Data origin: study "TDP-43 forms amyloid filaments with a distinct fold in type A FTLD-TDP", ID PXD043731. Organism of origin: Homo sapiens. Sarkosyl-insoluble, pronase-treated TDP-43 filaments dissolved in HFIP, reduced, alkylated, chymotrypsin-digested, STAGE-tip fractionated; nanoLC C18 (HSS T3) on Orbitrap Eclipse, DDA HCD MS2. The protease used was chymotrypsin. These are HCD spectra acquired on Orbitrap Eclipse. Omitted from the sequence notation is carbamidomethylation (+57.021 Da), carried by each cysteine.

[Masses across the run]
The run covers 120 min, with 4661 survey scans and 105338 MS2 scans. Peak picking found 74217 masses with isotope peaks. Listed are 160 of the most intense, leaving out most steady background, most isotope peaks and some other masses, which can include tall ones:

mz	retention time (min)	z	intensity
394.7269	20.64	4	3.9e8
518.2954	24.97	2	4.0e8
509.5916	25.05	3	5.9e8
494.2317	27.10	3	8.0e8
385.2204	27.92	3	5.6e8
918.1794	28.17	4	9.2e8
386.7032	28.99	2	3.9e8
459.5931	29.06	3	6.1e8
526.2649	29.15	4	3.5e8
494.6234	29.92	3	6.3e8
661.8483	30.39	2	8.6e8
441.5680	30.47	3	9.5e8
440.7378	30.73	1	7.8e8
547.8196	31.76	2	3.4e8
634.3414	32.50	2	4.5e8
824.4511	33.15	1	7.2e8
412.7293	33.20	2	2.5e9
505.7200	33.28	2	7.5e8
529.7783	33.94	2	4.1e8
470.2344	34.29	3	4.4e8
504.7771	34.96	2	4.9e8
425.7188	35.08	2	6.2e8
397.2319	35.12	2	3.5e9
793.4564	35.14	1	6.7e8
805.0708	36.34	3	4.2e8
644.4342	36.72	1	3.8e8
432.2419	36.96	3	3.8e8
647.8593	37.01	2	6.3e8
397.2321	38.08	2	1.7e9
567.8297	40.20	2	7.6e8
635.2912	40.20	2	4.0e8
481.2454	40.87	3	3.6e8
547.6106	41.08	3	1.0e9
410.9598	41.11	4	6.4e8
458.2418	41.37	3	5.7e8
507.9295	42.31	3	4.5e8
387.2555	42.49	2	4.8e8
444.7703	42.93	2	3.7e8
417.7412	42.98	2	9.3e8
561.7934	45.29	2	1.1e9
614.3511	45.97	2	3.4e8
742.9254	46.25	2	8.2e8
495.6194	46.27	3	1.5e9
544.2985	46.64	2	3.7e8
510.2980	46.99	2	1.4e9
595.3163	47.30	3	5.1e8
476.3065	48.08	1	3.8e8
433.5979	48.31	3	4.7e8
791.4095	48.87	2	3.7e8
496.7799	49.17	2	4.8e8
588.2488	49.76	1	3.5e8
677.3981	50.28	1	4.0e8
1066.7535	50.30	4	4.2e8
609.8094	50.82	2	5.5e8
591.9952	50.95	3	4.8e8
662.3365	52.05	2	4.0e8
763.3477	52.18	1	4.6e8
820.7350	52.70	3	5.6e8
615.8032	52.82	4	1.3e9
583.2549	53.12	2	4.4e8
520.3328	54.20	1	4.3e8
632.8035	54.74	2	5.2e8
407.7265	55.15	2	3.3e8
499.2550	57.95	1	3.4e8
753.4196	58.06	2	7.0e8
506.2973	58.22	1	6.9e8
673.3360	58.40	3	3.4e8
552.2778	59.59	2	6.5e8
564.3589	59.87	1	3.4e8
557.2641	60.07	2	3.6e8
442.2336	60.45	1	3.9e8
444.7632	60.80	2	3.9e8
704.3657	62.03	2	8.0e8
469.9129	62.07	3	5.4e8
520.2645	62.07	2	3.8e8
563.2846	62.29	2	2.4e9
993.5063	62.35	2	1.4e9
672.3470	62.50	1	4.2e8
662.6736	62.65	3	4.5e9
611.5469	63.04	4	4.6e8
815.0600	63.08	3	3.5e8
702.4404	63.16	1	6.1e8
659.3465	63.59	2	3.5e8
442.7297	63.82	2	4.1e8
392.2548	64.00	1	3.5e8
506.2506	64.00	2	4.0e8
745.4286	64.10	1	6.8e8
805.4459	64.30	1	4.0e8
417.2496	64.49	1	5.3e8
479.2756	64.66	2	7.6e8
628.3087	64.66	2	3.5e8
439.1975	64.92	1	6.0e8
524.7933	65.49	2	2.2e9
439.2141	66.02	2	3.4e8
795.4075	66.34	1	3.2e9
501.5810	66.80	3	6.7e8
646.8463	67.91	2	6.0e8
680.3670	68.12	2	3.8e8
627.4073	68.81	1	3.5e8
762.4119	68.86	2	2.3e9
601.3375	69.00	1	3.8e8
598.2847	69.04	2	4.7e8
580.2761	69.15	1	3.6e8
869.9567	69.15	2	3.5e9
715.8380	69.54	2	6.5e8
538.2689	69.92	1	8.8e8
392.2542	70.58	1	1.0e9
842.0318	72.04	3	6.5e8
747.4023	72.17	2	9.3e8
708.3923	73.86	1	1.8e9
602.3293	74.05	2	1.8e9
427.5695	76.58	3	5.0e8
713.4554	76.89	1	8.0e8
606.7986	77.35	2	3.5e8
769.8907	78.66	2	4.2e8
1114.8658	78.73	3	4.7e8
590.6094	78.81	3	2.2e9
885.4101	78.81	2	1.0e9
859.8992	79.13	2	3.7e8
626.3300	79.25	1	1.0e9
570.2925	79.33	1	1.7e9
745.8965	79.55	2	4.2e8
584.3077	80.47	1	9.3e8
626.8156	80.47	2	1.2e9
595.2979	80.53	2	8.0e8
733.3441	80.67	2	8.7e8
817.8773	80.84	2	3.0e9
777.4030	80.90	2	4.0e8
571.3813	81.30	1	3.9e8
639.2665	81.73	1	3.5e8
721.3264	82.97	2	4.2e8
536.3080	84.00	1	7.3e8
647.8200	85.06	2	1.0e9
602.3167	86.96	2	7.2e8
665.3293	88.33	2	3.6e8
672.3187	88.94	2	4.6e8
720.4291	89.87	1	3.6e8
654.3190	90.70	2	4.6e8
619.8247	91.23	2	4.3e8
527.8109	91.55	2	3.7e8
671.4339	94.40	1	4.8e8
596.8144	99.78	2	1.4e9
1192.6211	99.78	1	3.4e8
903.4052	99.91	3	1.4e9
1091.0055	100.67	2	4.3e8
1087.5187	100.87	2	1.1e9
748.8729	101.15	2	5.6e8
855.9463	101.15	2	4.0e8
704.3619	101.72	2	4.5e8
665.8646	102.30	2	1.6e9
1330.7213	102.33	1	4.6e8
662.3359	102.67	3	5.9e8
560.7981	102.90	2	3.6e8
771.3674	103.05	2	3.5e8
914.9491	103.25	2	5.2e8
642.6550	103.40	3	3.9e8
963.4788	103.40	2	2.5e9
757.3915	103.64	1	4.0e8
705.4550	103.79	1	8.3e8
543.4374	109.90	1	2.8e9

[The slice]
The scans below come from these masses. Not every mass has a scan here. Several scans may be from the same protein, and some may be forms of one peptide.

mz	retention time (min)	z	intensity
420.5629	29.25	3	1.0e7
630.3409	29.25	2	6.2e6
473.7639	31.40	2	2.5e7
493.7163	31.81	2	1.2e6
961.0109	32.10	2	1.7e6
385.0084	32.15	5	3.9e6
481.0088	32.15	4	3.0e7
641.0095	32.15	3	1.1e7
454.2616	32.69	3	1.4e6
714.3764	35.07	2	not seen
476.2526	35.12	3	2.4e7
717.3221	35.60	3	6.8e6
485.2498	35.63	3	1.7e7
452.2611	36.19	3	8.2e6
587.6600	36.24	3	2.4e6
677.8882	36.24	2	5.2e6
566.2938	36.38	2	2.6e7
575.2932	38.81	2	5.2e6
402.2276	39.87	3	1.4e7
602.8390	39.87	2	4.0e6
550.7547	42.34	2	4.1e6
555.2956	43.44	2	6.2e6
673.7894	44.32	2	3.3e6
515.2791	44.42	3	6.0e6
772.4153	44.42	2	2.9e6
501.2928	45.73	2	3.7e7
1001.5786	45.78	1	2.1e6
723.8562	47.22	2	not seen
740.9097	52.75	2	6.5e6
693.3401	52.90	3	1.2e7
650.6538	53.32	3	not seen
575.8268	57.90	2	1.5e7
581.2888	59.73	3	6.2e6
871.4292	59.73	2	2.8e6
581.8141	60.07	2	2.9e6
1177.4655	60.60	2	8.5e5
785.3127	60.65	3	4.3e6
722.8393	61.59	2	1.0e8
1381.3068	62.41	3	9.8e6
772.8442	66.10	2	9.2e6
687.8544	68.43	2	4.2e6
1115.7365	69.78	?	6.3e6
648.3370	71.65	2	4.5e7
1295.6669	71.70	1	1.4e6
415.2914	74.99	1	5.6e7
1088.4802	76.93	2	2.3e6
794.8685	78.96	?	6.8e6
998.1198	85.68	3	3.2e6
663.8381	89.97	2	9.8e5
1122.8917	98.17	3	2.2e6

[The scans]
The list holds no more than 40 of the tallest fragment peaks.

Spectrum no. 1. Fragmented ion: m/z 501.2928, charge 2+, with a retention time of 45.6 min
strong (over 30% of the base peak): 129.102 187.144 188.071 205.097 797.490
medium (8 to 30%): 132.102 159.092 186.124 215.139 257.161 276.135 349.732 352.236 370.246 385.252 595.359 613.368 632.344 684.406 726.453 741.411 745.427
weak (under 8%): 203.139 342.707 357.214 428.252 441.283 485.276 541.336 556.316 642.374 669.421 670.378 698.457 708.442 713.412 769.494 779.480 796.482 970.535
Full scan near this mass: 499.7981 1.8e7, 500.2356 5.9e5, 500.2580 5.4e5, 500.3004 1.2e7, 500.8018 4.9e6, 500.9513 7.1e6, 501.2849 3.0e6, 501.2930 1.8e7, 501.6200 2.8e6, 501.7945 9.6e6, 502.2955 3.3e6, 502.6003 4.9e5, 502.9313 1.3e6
Potential peptides:
  AGKIKDIAW: firm, 99%
Assigned peaks:
ion	m/z
W immonium	159.09
internal GK	186.12
y1	205.10
b3	257.16
y2	276.14
b4-H2O	352.24
internal IKD	357.21
b4	370.25
internal KDIA	428.25
b6-H2O	595.36
b6	613.37
y5	632.34
a7	698.46
b7-H2O	708.44
b7	726.45
y6	745.43
a8	769.49
b8-H2O	779.48
b8	797.49

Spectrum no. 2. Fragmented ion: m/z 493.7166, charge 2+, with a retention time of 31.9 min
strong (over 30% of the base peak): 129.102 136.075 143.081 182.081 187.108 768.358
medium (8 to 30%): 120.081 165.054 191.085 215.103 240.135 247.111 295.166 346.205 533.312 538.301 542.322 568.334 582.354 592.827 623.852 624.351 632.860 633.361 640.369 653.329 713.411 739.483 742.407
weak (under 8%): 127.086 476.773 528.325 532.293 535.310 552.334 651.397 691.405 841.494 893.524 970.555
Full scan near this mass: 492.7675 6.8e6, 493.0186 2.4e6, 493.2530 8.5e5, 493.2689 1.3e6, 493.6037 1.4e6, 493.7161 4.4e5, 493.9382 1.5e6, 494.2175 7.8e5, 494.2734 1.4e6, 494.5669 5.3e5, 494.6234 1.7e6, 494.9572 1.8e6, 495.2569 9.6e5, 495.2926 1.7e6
Potential peptides:
  SMDDTVRY: firm, 99%
Assigned peaks:
ion	m/z
Y immonium	136.08
y1	182.08
a2	191.09
y4	538.30
y5	653.33
y6	768.36

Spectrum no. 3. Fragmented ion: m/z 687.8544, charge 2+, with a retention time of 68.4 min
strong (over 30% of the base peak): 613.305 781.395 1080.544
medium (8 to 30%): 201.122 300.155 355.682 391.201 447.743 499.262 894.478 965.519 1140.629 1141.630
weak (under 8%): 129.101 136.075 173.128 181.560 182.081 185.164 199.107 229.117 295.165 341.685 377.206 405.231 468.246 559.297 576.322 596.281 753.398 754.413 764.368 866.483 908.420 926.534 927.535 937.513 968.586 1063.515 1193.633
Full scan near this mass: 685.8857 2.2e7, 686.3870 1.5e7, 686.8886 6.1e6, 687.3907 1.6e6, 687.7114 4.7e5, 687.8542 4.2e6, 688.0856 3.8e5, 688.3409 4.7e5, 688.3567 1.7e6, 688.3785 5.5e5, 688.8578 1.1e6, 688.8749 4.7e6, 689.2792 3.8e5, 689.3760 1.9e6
Potential peptides:
  RNIDNPALADIY: firm, 99%
Assigned peaks:
ion	m/z
Y immonium	136.08
y1	182.08
internal ID-CO	201.12
internal ID	229.12
y2	295.17
internal LAD	300.16
b6(2+)	355.68
b7(2+)	391.20
b8(2+)	447.74
internal PALAD	468.25
b4	499.26
b5-NH3	596.28
b5	613.31
a7	753.40
b7-NH3	764.37
b7	781.40
a8	866.48
b8	894.48
b9	965.52
b10-NH3	1063.52
b10	1080.54
b11	1193.63

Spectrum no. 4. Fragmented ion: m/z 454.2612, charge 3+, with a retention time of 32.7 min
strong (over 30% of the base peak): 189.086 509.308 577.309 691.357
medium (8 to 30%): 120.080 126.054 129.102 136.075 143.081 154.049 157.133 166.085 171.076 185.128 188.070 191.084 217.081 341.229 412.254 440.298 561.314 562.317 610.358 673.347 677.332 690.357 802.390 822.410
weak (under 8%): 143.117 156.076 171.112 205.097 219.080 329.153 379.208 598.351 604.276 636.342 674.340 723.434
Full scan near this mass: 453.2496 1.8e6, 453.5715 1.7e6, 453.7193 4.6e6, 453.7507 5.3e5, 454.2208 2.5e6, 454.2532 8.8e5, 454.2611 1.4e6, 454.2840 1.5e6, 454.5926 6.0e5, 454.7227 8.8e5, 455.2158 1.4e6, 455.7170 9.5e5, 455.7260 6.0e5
Potential peptides:
  RIAVVGEGREKF: good, 90%
Assigned peaks:
ion	m/z
F immonium	120.08
y1	166.09
b3	341.23
b4	440.30
y4-H2O	561.31
b11(2+)	598.35
y5	636.34
y7	822.41

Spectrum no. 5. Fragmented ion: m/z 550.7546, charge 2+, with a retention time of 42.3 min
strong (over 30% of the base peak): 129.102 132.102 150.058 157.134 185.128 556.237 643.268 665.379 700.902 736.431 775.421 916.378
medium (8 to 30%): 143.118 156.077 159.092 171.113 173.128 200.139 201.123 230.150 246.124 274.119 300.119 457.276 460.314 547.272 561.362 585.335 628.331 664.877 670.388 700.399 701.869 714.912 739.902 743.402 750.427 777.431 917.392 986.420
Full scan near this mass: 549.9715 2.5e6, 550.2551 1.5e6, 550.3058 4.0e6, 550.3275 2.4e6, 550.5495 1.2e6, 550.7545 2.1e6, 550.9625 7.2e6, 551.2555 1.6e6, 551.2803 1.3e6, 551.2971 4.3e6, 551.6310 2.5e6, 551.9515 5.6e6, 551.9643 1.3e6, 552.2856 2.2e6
Potential peptides:
  AISWSPDSTH: good, 85%
Assigned peaks:
ion	m/z
y1	156.08
a2	157.13
W immonium	159.09
b2	185.13
internal SPD	300.12
y5	556.24
y6	643.27
y8	916.38

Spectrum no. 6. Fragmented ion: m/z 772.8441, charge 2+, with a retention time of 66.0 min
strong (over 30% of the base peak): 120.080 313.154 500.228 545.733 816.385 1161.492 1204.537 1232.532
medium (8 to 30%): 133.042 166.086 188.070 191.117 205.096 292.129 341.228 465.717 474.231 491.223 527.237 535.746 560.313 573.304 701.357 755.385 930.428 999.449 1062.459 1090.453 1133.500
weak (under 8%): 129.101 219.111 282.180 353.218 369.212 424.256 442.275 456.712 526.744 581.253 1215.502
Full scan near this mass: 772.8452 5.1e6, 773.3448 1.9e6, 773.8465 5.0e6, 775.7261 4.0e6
Potential peptides:
  RLATGSDDNCAAFF: firm, 99%
Assigned peaks:
ion	m/z
F immonium	120.08
C(cam) immonium	133.04
y1	166.09
internal AF-CO	191.12
internal AF	219.11
y2	313.15
b3	341.23
b4	442.28
b9-H2O(2+)	456.71
b9(2+)	465.72
b10(2+)	545.73
b11(2+)	581.25
b7	701.36
b8	816.39
b9	930.43
a10	1062.46
b10	1090.45
a11	1133.50
b11	1161.49
a12	1204.54
b12-NH3	1215.50
b12	1232.53

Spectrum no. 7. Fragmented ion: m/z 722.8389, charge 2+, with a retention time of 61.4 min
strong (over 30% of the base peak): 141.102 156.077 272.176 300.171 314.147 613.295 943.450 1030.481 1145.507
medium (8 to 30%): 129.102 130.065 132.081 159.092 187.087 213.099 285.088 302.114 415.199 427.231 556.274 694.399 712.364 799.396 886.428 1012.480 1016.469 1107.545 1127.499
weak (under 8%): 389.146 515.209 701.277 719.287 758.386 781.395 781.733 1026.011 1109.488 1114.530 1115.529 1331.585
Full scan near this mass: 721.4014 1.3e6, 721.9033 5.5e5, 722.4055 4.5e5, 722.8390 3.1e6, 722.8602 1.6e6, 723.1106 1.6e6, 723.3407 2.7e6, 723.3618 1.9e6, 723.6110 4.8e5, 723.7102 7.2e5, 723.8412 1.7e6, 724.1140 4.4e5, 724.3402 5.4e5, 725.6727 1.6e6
Potential peptides:
  LWDSGSSVGEITGH: firm, 99%
Assigned peaks:
ion	m/z
y1	156.08
W immonium	159.09
y2	213.10
a2	272.18
b2	300.17
internal WD	302.11
y3	314.15
internal WDS	389.15
b3	415.20
y4	427.23
y5	556.27
y6	613.30
y7	712.36
y8	799.40
y9	886.43
y10	943.45
y11-H2O	1012.48
y11	1030.48
y12-H2O	1127.50
y12	1145.51
y13	1331.59

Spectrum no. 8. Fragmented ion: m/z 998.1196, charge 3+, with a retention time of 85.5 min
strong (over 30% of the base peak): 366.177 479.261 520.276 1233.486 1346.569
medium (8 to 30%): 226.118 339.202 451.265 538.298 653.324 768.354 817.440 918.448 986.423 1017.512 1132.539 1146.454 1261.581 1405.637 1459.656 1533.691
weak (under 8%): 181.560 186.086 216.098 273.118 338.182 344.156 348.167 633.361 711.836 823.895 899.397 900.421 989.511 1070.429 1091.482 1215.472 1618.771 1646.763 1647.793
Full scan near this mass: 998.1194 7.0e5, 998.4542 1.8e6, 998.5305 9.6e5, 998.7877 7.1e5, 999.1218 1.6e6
Against scan 2, the neutral mass is about 2005.92 Da heavier. Shared peaks include scan 2's y4, y5 and y6.
Potential peptides:
  TNQVSRMTVDESGQLISCSMDDTVRY: firm, 99%
Assigned peaks:
ion	m/z
internal GQ	186.09
b2	216.10
internal SGQ	273.12
y2	338.18
b3	344.16
y4	538.30
y5	653.32
y6	768.35
b15(2+)	823.90
y7	899.40
b8	918.45
y8	986.42
b9	1017.51
b10	1132.54
y9	1146.45
y10-H2O	1215.47
y10	1233.49
b11	1261.58
y11	1346.57
b13	1405.64
y12	1459.66
b14	1533.69

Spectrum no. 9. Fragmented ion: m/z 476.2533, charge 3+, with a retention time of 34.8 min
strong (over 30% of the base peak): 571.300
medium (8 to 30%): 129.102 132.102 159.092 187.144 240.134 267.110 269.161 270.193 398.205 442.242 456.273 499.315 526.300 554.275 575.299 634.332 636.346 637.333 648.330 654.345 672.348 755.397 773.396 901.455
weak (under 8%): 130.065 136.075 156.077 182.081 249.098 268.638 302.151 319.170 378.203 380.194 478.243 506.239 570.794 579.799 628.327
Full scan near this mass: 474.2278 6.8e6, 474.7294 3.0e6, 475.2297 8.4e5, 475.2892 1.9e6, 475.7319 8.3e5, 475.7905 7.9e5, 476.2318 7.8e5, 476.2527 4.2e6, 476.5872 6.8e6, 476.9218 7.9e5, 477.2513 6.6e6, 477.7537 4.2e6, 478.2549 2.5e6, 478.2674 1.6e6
Potential peptides:
  RIWDTTQKEHL: firm, 99%
Assigned peaks:
ion	m/z
y1	132.10
W immonium	159.09
internal EH-H2O	249.10
internal EH	267.11
y2	269.16
b2	270.19
y5-NH3(2+)	319.17
y6(2+)	378.20
y3-H2O	380.19
y3	398.21
b3	456.27
y4	526.30
b4-NH3	554.28
b9-H2O(2+)	570.79
b4	571.30
b9(2+)	579.80
y5-H2O	636.35
y5-NH3	637.33
b10(2+)	648.33
b5	672.35
b6	773.40
b7	901.46

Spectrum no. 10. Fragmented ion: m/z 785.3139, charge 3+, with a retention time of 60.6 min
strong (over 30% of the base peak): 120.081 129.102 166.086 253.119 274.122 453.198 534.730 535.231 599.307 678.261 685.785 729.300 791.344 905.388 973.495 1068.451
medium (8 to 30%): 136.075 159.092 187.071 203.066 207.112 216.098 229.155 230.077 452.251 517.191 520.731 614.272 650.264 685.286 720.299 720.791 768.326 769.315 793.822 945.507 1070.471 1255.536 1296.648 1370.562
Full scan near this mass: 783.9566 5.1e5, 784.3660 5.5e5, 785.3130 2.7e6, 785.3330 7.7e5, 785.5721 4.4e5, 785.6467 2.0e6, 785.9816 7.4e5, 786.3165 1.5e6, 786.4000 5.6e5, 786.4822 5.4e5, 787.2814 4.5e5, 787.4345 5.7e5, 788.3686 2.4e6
Potential peptides:
  SGSHDGHINYWDSETGENDSF: good, 90%
Assigned peaks:
ion	m/z
F immonium	120.08
Y immonium	136.08
W immonium	159.09
y1	166.09
internal GE	187.07
internal DS	203.07
internal ND	230.08
y2	253.12
b9(2+)	453.20
b10(2+)	534.73
b10(2+)+i	535.23
a7	650.26
b7	678.26
b12(2+)	685.29
b8	791.34
b9	905.39
b10	1068.45

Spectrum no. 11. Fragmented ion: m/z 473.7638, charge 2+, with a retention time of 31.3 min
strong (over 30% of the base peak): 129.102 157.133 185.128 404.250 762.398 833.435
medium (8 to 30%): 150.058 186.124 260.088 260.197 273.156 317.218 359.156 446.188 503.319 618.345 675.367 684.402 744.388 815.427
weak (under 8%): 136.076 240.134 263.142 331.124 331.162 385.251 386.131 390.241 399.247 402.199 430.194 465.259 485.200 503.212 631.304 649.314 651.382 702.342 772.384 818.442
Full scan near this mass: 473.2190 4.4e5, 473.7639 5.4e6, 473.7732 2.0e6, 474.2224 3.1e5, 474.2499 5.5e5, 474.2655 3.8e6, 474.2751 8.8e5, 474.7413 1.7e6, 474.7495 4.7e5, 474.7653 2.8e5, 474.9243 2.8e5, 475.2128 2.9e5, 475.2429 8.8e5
Potential peptides:
  IASGDVSGKL: firm, 99%
Assigned peaks:
ion	m/z
a2	157.13
b2	185.13
internal GK	186.12
internal SGD	260.09
y2	260.20
internal SGK	273.16
y3	317.22
internal ASGD	331.12
internal SGDV	359.16
y4	404.25
y5	503.32
y6	618.35
y7	675.37
y8-H2O	744.39
y8	762.40
b9	815.43
y9	833.44

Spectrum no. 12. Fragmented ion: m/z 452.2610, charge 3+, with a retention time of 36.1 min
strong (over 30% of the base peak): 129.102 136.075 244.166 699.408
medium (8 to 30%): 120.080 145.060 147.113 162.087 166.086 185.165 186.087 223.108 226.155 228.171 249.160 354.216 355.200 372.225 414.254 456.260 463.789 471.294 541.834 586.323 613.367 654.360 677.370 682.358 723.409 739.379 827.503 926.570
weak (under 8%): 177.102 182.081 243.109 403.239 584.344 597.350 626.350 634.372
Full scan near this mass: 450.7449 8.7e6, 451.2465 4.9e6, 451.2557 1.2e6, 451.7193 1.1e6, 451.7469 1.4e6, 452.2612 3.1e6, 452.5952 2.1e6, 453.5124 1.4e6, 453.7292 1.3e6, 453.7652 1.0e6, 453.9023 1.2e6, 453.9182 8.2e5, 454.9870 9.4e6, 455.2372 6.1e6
Potential peptides:
  SGQGVVKLDVQPK: firm, 99%
Assigned peaks:
ion	m/z
y1-H2O	129.10
b2	145.06
y1	147.11
internal GQ	186.09
y2-H2O	226.16
internal VK	228.17
internal GQG	243.11
y2	244.17
y3-H2O	354.22
y3-NH3	355.20
y3	372.23
y7(2+)	414.25
y8(2+)	463.79
y4	471.29
y10(2+)	541.83
y5	586.32
y11-NH3(2+)	597.35
y12(2+)	634.37
y6	699.41
y7	827.50
y8	926.57

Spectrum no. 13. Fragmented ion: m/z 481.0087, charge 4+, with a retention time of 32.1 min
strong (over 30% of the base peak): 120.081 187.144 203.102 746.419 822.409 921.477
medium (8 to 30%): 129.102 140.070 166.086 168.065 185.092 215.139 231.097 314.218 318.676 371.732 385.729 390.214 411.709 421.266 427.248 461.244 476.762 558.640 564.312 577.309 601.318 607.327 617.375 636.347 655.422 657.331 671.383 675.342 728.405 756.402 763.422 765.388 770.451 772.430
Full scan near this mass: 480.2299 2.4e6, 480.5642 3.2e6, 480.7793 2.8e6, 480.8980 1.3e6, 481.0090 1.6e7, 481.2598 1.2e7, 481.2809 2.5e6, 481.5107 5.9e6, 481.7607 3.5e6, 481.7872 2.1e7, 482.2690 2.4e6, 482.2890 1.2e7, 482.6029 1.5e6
Compared with scan 4, the neutral mass is about 560.24 Da heavier. Recurring here: scan 4's y1, y5 and y7.
Potential peptides:
  TEDSKRIAVVGEGREKF: good, 90%
Assigned peaks:
ion	m/z
F immonium	120.08
y1	166.09
a2	203.10
b2	231.10
y5(2+)	318.68
y7(2+)	411.71
y8(2+)	461.24
y15(3+)	564.31
y16(3+)	607.33
y5	636.35
y6	765.39
y7	822.41
y8	921.48

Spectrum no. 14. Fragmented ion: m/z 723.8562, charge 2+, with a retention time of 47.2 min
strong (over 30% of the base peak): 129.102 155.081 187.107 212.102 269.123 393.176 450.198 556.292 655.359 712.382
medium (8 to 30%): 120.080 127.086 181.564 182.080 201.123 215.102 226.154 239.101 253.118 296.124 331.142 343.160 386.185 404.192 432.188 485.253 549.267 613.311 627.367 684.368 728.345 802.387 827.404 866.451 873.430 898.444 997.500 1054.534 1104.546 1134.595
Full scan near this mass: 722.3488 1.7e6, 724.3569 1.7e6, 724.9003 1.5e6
Potential peptides:
  DVQPKCVAVGPGGY: firm, 99%
Assigned peaks:
ion	m/z
internal GP-CO	127.09
internal GP	155.08
y1	182.08
a2	187.11
internal GPG	212.10
b2	215.10
internal PK	226.15
y2	239.10
internal GPGG	269.12
y3	296.12
internal CVA	331.14
b3	343.16
internal PKC	386.19
y4	393.18
y5	450.20
internal PKCV	485.25
y6	549.27
internal PKCVA	556.29
internal PKCVAV	655.36
b6	728.35
b7	827.40
b8	898.44
b9	997.50
b10	1054.53
y11	1104.55

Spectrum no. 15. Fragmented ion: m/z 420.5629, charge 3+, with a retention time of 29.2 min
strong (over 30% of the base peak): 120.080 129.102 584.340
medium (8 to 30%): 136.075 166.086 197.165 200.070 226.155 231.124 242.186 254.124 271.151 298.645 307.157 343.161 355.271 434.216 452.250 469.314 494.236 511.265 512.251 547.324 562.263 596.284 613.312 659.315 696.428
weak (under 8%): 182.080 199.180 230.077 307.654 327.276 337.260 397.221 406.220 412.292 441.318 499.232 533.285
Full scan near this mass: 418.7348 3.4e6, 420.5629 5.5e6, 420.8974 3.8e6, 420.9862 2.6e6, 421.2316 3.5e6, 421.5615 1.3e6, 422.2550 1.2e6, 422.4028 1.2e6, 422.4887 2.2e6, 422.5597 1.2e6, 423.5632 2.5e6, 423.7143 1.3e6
Potential peptides:
  KIIGGDPKGNNF: firm, 99%
Assigned peaks:
ion	m/z
F immonium	120.08
y1	166.09
b5-H2O(2+)	226.16
internal GGD	230.08
b2	242.19
a3	327.28
b3-H2O	337.26
internal IGGD	343.16
b3	355.27
internal PKGN	397.22
b4	412.29
a5	441.32
b5	469.31
internal PKGNN	511.27
y5-NH3	562.26
b6	584.34
y6-NH3	659.32

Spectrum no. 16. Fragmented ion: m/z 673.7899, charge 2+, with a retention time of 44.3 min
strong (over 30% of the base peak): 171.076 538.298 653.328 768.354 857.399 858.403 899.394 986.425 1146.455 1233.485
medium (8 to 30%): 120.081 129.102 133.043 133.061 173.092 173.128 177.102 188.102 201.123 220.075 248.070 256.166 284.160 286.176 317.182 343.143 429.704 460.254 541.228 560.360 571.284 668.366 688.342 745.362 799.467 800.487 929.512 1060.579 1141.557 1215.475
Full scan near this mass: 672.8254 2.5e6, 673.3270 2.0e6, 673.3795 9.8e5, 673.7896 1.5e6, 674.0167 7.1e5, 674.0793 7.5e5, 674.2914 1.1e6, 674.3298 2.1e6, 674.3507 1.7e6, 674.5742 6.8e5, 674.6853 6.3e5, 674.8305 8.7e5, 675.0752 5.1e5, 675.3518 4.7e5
Compared with scan 2, the neutral mass is about 360.15 Da heavier. The peaks in common include scan 2's y4, y5 and y6.
Potential peptides:
  ISCSMDDTVRY: firm, 99%
Assigned peaks:
ion	m/z
C(cam) immonium	133.04
a2	173.13
b2	201.12
internal SC-CO	220.08
internal SC	248.07
b3-H2O	343.14
y4	538.30
y5	653.33
y6	768.35
y7	899.39
y8	986.43
y9	1146.46
y10-H2O	1215.48
y10	1233.49

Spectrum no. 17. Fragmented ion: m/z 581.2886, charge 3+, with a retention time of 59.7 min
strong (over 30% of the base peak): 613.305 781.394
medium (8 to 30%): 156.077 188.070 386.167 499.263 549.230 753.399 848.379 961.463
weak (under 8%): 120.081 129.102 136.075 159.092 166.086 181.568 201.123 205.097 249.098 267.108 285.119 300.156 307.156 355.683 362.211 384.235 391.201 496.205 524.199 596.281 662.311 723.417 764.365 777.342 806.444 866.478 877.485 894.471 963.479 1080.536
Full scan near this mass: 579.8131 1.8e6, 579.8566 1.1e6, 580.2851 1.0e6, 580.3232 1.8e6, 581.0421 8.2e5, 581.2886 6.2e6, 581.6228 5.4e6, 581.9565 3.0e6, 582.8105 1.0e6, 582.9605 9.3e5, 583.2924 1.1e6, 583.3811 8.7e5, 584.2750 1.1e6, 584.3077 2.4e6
Relative to scan 3, this peptide measures about 367.15 Da heavier. The peaks in common include scan 3's b4, b5, b6(2+), b7, b7(2+), b8 and b10. Moved by the same mass: scan 3's y1 to 549.23 (y4 here), y2 to 662.31 (y5 here).
Potential peptides:
  RNIDNPALADIYTEH: firm, 99%
Assigned peaks:
ion	m/z
Y immonium	136.08
y1	156.08
y2-H2O	267.11
y2	285.12
internal LAD	300.16
b5(2+)	307.16
b6(2+)	355.68
b3	384.24
y3	386.17
b7(2+)	391.20
b4	499.26
y4	549.23
b5-NH3	596.28
b5	613.31
y5	662.31
a7	753.40
b7-NH3	764.37
y6	777.34
b7	781.39
y7	848.38
a8	866.48
b8	894.47
y8	961.46
b10	1080.54

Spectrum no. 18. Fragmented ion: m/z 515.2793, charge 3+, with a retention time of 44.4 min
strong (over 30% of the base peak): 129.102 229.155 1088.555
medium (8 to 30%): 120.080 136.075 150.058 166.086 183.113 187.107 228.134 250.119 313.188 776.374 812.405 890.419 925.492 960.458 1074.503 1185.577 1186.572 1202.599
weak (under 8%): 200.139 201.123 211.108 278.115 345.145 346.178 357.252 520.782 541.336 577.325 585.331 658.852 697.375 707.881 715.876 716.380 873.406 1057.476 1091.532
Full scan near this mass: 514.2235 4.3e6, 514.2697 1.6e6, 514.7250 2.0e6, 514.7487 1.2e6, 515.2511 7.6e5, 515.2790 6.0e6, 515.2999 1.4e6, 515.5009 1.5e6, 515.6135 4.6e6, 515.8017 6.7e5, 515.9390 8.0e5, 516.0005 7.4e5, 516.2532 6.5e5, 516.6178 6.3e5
Potential peptides:
  INYLDRNNPSKPL: firm, 99%
Assigned peaks:
ion	m/z
Y immonium	136.08
a2	200.14
b2-NH3	211.11
b2	228.13
y2	229.16
internal PSK	313.19
y3	357.25
y9(2+)	520.78
y5	541.34
y10(2+)	577.33
y11(2+)	658.85
y12(2+)	715.88
y12(2+)+i	716.38

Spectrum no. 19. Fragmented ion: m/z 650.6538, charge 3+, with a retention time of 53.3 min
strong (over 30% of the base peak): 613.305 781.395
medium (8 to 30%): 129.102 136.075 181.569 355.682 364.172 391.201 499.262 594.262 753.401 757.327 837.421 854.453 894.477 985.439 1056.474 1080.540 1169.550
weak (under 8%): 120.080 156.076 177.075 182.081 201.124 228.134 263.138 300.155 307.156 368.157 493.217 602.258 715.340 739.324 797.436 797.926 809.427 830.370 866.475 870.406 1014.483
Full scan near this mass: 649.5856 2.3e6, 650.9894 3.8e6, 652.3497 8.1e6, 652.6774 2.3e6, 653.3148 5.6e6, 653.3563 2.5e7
Relative to scan 17, the neutral mass is about 208.10 Da heavier. The peaks in common include scan 17's b5, b5(2+), b6(2+), b7, b7(2+), b8, b10 and y1. Shifted by that mass: scan 17's y2 to 493.22 (y4 here), y3 to 594.26 (y5 here), y4 to 757.33 (y6 here), y5 to 870.41 (y7 here), y6 to 985.44 (y8 here).
Potential peptides:
  RNIDNPALADIYTEHAH: firm, 99%
Assigned peaks:
ion	m/z
Y immonium	136.08
y1	156.08
internal NI	228.13
internal LAD	300.16
b5(2+)	307.16
b6(2+)	355.68
y3	364.17
internal TEH	368.16
b7(2+)	391.20
y4	493.22
b4	499.26
y5	594.26
b5	613.31
a7	753.40
y6	757.33
b7	781.40
y7	870.41
b8	894.48
y8	985.44
y9	1056.47
b10	1080.54
y10	1169.55

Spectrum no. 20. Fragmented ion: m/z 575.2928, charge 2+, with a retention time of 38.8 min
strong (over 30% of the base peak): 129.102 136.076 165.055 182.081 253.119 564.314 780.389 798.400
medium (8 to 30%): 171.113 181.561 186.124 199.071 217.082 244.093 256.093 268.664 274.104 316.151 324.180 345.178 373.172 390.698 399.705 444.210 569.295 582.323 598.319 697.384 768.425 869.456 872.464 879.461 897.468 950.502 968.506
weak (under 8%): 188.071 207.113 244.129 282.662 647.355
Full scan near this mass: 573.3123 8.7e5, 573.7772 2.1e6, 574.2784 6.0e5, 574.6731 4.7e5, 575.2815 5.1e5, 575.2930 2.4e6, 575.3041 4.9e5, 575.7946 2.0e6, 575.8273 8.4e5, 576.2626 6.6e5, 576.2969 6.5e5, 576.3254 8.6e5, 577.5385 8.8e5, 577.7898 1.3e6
Potential peptides:
  EAKGPVTDVAY: good, 90%
Assigned peaks:
ion	m/z
Y immonium	136.08
internal VA	171.11
y1	182.08
internal KG	186.12
internal TD-H2O	199.07
internal TD	217.08
y2	253.12
b6-H2O(2+)	282.66
internal VTD	316.15
b8-H2O(2+)	390.70
b8(2+)	399.71
b6-H2O	564.31
b6	582.32
b8-H2O	780.39
b8	798.40
b9-H2O	879.46
b9	897.47
b10-H2O	950.50
b10	968.51

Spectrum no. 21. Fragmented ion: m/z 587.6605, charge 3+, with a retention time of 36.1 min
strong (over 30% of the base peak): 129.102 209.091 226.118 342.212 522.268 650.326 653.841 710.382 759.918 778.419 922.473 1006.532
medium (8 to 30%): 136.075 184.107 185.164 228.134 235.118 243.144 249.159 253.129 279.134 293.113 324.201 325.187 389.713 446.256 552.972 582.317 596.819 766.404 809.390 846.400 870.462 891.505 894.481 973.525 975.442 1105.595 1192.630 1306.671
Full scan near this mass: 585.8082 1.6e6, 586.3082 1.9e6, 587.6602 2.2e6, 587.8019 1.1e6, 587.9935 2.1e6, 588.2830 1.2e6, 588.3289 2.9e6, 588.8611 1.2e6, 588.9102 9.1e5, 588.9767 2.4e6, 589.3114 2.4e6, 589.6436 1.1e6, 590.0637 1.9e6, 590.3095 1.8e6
Potential peptides:
  NKVINSVDIKQSRPY: firm, 99%
Assigned peaks:
ion	m/z
Y immonium	136.08
b2-NH3	226.12
internal IN	228.13
b2	243.14
y2	279.13
b3-H2O	324.20
b3-NH3	325.19
b3	342.21
y6(2+)	389.71
y7(2+)	446.26
y4	522.27
y10(2+)	596.82
y5	650.33
y11(2+)	653.84
y12(2+)	710.38
y13(2+)	759.92
y6	778.42
b8	870.46
y7	891.51
y8	1006.53
y9	1105.60
y10	1192.63
y11	1306.67

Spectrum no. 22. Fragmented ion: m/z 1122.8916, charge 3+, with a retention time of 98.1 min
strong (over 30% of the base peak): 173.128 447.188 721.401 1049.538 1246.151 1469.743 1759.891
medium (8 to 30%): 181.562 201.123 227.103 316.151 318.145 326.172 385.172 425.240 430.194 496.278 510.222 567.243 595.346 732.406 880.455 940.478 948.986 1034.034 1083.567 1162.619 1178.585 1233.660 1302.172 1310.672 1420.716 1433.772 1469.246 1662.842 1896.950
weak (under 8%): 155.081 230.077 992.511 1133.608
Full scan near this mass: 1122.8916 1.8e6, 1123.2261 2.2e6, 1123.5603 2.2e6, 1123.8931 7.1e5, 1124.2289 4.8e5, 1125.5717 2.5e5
Potential peptides:
  SIDNPGYEPEVVAVHPGGDTVAIGGVDGNVRLY: firm, 99%
Assigned peaks:
ion	m/z
internal PG	155.08
a2	173.13
b2	201.12
internal EP	227.10
internal DN	230.08
b3	316.15
internal PGY	318.15
internal PEV	326.17
internal PEVV	425.24
b4	430.19
internal PGYE	447.19
internal PEVVA	496.28
b5-NH3	510.22
b6-NH3	567.24
internal PEVVAV	595.35
y6	721.40
y18(2+)	880.46
y19-NH3(2+)	940.48
y19(2+)	948.99
y9	992.51
y21(2+)	1034.03
y10	1049.54
y22(2+)	1083.57
y11	1162.62
y12	1233.66
y25(2+)	1246.15
y26-NH3(2+)	1302.17
y26(2+)	1310.67
y28(2+)	1420.72
y14	1433.77
y29(2+)	1469.25
y29(2+)+i	1469.74
y17	1662.84
y18	1759.89
y19	1896.95

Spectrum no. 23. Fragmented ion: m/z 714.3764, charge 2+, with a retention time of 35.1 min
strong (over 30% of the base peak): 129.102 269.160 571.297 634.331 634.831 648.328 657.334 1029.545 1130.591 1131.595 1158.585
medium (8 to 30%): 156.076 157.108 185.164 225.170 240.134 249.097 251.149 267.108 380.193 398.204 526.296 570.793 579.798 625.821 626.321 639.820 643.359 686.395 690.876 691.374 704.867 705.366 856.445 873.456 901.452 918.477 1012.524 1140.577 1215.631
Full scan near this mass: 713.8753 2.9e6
Potential peptides:
  RIWDTTQKEHL with an M+1 precursor: firm, 99%
Assigned peaks:
ion	m/z
internal EH-H2O	249.10
y2-H2O	251.15
internal EH	267.11
y2	269.16
y3-H2O	380.19
y3	398.20
y4	526.30
b9-H2O(2+)	570.79
b4	571.30
b9(2+)	579.80
b10-NH3(2+)	639.82
b10(2+)	648.33
parent-H2O(2+)	704.87
parent-NH3(2+)	705.37
y7	856.45
a7	873.46
b7	901.45
b8-NH3	1012.52
b8	1029.55
a9	1130.59
a9+i	1131.60
b9-H2O	1140.58
b9	1158.59

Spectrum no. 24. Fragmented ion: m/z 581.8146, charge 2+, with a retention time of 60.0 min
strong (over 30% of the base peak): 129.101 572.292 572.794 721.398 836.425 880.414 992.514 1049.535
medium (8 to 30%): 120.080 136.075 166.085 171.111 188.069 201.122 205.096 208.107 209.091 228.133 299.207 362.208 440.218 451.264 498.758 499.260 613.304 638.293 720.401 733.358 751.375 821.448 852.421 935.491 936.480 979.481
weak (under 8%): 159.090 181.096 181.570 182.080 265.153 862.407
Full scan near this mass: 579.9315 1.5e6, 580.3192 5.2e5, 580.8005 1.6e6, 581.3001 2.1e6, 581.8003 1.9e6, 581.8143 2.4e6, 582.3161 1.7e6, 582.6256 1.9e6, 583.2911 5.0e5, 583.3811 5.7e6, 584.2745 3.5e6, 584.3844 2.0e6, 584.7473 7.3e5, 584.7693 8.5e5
Relative to scan 22, this peptide measures about 2204.04 Da lighter. Recurring here: scan 22's y6, y9 and y10.
Potential peptides:
  IGGVDGNVRLY: firm, 99%
Assigned peaks:
ion	m/z
Y immonium	136.08
b2	171.11
y1	182.08
b3	228.13
y3	451.26
b6	499.26
b7	613.30
y6	721.40
y7	836.43
y8	935.49
y9	992.51
y10	1049.54

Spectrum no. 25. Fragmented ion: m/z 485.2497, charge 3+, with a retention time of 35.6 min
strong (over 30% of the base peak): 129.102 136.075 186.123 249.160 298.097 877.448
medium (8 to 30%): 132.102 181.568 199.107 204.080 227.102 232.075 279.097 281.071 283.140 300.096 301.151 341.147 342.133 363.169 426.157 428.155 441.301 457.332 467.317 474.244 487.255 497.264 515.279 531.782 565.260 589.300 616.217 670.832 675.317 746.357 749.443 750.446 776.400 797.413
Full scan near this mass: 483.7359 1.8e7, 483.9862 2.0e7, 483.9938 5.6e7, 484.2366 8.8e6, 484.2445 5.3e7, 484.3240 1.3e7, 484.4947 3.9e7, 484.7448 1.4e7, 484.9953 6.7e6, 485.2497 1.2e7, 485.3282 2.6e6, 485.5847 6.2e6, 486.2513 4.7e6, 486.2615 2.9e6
Potential peptides:
  IYDGKTGEKVCAL: firm, 98%
Assigned peaks:
ion	m/z
y1	132.10
Y immonium	136.08
a2	249.16
internal DGK	301.15
y3	363.17
y10(2+)	531.78
y11(2+)	589.30
y12(2+)	670.83
y7	776.40
y8	877.45

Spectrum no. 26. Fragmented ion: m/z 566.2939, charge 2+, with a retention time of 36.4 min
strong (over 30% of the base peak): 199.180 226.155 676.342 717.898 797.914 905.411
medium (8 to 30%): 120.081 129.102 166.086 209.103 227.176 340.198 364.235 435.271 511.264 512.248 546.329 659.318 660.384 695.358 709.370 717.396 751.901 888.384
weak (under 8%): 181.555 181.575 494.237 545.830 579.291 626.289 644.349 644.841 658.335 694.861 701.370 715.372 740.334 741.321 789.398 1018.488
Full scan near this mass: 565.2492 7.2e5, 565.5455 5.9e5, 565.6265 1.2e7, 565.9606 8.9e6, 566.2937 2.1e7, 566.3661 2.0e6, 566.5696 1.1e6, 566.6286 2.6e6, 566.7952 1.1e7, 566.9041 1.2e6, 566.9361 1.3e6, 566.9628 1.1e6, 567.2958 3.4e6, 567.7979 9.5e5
Potential peptides:
  IIGGDPKGNNF: firm, 99%
Assigned peaks:
ion	m/z
F immonium	120.08
y1	166.09
a2	199.18
internal PK	226.16
b2	227.18
internal PKGNN	511.26
y5	579.29
y6-NH3	659.32
y6	676.34
y9-NH3	888.38
y9	905.41
y10	1018.49

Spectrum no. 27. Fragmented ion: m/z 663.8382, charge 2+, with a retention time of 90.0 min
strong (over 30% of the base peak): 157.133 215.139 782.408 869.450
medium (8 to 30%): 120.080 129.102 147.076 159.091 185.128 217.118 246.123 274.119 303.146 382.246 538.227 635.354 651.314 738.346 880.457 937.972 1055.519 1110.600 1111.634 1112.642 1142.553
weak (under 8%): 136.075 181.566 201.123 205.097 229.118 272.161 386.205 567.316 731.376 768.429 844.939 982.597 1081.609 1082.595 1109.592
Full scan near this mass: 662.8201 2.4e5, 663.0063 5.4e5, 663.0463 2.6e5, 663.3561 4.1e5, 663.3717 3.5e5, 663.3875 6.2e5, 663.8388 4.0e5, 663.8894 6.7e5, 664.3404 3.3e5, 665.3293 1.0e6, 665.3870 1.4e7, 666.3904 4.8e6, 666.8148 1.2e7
Against scan 5, this peptide measures about 226.17 Da heavier. Shared peaks include that scan's b2. Moved by the same mass: scan 5's y1 to 382.25 (y3 here), y5 to 782.41 (y7 here), y8 to 1142.55 (y10 here).
Potential peptides:
  AISWSPDSTHLL: good, 90%
Assigned peaks:
ion	m/z
a2	157.13
W immonium	159.09
b2	185.13
b3	272.16
y3	382.25
internal PDSTH	538.23
internal PDSTHL	651.31
y7	782.41
y9	1055.52
y10	1142.55

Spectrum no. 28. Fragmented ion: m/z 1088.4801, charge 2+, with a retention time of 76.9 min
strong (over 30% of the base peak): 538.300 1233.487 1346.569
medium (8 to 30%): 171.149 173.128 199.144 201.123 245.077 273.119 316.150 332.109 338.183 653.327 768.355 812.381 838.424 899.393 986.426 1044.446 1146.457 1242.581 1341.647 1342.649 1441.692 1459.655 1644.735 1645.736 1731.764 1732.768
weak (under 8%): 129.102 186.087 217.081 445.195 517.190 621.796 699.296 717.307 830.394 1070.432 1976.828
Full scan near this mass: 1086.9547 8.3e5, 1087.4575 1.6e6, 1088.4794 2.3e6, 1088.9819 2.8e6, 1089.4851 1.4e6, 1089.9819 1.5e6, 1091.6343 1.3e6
Against scan 8, this peptide measures about 816.39 Da lighter. Shared peaks include scan 8's y5, y6, y7, y8, y9, y10, y11 and y12. Moved by the same mass: scan 8's b9 to 201.12 (b2 here), b10 to 316.15 (b3 here), b11 to 445.20 (b4 here), b14 to 717.31 (b7 here).
Potential peptides:
  TVDESGQLISCSMDDTVRY: firm, 99%
Assigned peaks:
ion	m/z
a2	173.13
internal GQ	186.09
b2	201.12
internal ES	217.08
internal DE	245.08
internal SGQ	273.12
b3	316.15
internal DES	332.11
y2	338.18
b4	445.20
y4	538.30
y5	653.33
b7-H2O	699.30
b7	717.31
y6	768.36
b8-H2O	812.38
b8	830.39
y7	899.39
y8	986.43
y9	1146.46
y10	1233.49
y11	1346.57
y12	1459.66
y14	1644.74
y14+i	1645.74
y15	1731.76
y15+i	1732.77

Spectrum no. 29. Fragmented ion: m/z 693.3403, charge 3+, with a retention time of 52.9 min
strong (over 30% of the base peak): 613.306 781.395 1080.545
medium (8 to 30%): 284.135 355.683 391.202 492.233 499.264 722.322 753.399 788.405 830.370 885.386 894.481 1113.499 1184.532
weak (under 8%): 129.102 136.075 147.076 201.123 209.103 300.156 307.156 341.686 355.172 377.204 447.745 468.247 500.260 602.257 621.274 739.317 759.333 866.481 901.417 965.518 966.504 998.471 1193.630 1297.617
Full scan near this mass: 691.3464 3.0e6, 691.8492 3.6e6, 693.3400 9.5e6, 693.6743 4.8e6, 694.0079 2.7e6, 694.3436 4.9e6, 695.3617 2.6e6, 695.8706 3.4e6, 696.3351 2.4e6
Compared with scan 19, this peptide measures about 128.06 Da heavier. Recurring here: that scan's b4, b5, b5(2+), b6(2+), b7, b7(2+), b8 and b10. Shifted by that mass: scan 19's y1 to 284.14 (y2 here), y3 to 492.23 (y4 here), y4 to 621.27 (y5 here), y5 to 722.32 (y6 here), y6 to 885.39 (y7 here).
Potential peptides:
  RNIDNPALADIYTEHAHQ: firm, 99%
Assigned peaks:
ion	m/z
Y immonium	136.08
y1	147.08
internal HA	209.10
y2	284.14
internal LAD	300.16
b5(2+)	307.16
y3	355.17
b6(2+)	355.68
b7(2+)	391.20
b8(2+)	447.75
internal PALAD	468.25
y4	492.23
b4	499.26
b5	613.31
y5	621.27
y6	722.32
a7	753.40
b7	781.40
a8	866.48
y7	885.39
b8	894.48
b9	965.52
y8	998.47
b10	1080.55
y9	1113.50
y10	1184.53
b11	1193.63
y11	1297.62

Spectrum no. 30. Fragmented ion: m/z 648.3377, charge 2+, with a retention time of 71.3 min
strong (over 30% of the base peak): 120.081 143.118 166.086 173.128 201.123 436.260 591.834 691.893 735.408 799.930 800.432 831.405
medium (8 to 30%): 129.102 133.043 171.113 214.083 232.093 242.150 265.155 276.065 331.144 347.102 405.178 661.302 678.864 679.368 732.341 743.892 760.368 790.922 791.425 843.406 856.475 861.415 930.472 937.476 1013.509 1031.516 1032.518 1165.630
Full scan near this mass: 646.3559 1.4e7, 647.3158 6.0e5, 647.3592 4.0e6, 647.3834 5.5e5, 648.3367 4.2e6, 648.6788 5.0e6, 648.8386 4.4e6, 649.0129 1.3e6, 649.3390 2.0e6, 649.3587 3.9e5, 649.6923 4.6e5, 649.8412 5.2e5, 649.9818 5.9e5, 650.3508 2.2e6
Potential peptides:
  AVCDASKVVTVF: firm, 99%
Assigned peaks:
ion	m/z
F immonium	120.08
C(cam) immonium	133.04
a2	143.12
y1	166.09
b2	171.11
y2	265.16
b3	331.14
internal CDA	347.10
b7	732.34
b8	831.41
b9	930.47
b10-H2O	1013.51
b10	1031.52
b10+i	1032.52

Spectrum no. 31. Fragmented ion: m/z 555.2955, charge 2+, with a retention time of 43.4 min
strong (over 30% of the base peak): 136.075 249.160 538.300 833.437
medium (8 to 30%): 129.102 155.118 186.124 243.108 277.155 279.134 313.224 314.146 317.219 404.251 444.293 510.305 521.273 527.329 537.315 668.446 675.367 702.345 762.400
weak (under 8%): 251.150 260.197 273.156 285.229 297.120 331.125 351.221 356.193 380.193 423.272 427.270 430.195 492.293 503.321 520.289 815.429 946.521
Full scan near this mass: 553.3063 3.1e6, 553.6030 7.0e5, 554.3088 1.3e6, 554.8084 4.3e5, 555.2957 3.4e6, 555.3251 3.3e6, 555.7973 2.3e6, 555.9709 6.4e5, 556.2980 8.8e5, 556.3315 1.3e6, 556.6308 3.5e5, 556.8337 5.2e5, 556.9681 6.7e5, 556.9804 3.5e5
Relative to scan 11, this peptide measures about 163.06 Da heavier. Shared peaks include scan 11's y2, y3, y4, y5, y7, y8 and y9.
Potential peptides:
  YIASGDVSGKL: firm, 99%
Assigned peaks:
ion	m/z
Y immonium	136.08
internal GK	186.12
a2	249.16
y2	260.20
internal SGK	273.16
b2	277.16
y3	317.22
internal ASGD	331.13
y4	404.25
y5	503.32
y7	675.37
y8	762.40
y9-H2O	815.43
y9	833.44
y10	946.52

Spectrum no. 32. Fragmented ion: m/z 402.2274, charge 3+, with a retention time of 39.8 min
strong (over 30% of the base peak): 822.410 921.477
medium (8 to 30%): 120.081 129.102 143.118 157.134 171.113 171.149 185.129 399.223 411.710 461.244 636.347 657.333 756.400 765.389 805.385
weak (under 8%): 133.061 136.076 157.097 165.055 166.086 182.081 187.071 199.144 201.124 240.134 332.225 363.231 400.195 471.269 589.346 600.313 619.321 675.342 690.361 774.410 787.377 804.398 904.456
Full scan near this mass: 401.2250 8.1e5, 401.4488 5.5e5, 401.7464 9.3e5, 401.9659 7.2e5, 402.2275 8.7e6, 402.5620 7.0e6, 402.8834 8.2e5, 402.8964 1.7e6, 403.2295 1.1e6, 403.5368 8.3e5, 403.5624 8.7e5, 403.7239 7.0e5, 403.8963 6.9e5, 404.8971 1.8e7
Compared with scan 4, the neutral mass is about 156.10 Da lighter. Recurring here: scan 4's y1, y5 and y7. Moved by the same mass: scan 4's b3 to 185.13 (b2 here).
Potential peptides:
  IAVVGEGREKF: firm, 99%
Assigned peaks:
ion	m/z
F immonium	120.08
internal VG-CO	129.10
internal AV-CO	143.12
internal VG	157.10
a2	157.13
y1	166.09
internal AV	171.11
internal VV-CO	171.15
b2	185.13
internal GE	187.07
internal VV	199.14
internal GEGR	400.20
y7(2+)	411.71
y8(2+)	461.24
internal GREK	471.27
y5-NH3	619.32
y5	636.35
y6	765.39
y7-H2O	804.40
y7-NH3	805.39
y7	822.41
y8-NH3	904.46
y8	921.48

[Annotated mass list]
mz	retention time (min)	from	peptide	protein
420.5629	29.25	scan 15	KIIGGDPKGNNF	WDR1
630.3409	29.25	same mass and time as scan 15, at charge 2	KIIGGDPKGNNF	WDR1
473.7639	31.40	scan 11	IASGDVSGKL	WDR1
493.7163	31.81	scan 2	SMDDTVRY	WDR1
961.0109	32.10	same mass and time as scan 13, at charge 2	TEDSKRIAVVGEGREKF	WDR1
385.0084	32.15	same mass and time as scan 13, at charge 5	TEDSKRIAVVGEGREKF	WDR1
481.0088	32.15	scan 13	TEDSKRIAVVGEGREKF	WDR1
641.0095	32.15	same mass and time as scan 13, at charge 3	TEDSKRIAVVGEGREKF	WDR1
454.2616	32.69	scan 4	RIAVVGEGREKF	WDR1
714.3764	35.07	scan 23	RIWDTTQKEHL with an M+1 precursor	WDR1
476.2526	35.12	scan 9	RIWDTTQKEHL	WDR1
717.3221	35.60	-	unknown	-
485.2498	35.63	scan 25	IYDGKTGEKVCAL	WDR1
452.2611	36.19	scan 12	SGQGVVKLDVQPK	WDR1
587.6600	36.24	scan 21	NKVINSVDIKQSRPY	WDR1
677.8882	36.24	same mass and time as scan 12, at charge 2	SGQGVVKLDVQPK	WDR1
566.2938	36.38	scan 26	IIGGDPKGNNF	WDR1
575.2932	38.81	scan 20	EAKGPVTDVAY	WDR1
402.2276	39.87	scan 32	IAVVGEGREKF	WDR1
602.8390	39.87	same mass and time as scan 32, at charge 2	IAVVGEGREKF	WDR1
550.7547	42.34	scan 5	AISWSPDSTH	WDR1
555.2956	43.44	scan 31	YIASGDVSGKL	WDR1
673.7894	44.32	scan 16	ISCSMDDTVRY	WDR1
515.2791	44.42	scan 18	INYLDRNNPSKPL	WDR1
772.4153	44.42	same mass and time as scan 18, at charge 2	INYLDRNNPSKPL	WDR1
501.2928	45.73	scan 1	AGKIKDIAW	WDR1
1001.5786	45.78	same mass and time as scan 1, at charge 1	AGKIKDIAW	WDR1
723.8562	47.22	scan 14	DVQPKCVAVGPGGY	WDR1
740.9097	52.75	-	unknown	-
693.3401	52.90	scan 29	RNIDNPALADIYTEHAHQ	WDR1
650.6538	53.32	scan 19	RNIDNPALADIYTEHAH	WDR1
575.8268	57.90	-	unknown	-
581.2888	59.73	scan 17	RNIDNPALADIYTEH	WDR1
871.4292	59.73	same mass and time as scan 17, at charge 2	RNIDNPALADIYTEH	WDR1
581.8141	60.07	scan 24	IGGVDGNVRLY	WDR1
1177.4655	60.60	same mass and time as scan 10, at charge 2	SGSHDGHINYWDSETGENDSF	WDR1
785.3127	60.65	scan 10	SGSHDGHINYWDSETGENDSF	WDR1
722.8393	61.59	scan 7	LWDSGSSVGEITGH	WDR1
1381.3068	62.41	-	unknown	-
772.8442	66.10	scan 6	RLATGSDDNCAAFF	WDR1
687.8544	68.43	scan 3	RNIDNPALADIY	WDR1
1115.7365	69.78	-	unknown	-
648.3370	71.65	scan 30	AVCDASKVVTVF	WDR1
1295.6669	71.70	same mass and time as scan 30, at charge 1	AVCDASKVVTVF	WDR1
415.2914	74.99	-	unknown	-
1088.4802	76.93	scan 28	TVDESGQLISCSMDDTVRY	WDR1
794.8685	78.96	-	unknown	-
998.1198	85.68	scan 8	TNQVSRMTVDESGQLISCSMDDTVRY	WDR1
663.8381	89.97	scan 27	AISWSPDSTHLL	WDR1
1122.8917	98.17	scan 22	SIDNPGYEPEVVAVHPGGDTVAIGGVDGNVRLY	WDR1

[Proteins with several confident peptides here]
- Scans 1, 2, 3, 4, 5, 6, 7, 8, 9, 10, 11, 12, 13, 14, 15, 16, 17, 18, 19, 20, 21, 22, 23, 24, 25, 26, 27, 28, 29, 30, 31 and 32: 31 peptides of WD repeat-containing protein 1 (WDR1, O75083). These scans cover residues 21-32, 43-60, 72-93, 102-127, 132-174, 215-227, 239-250, 301-313, 339-359, 365-390, 399-420, 440-472, 487-497 and 505-516 of its 606 residues.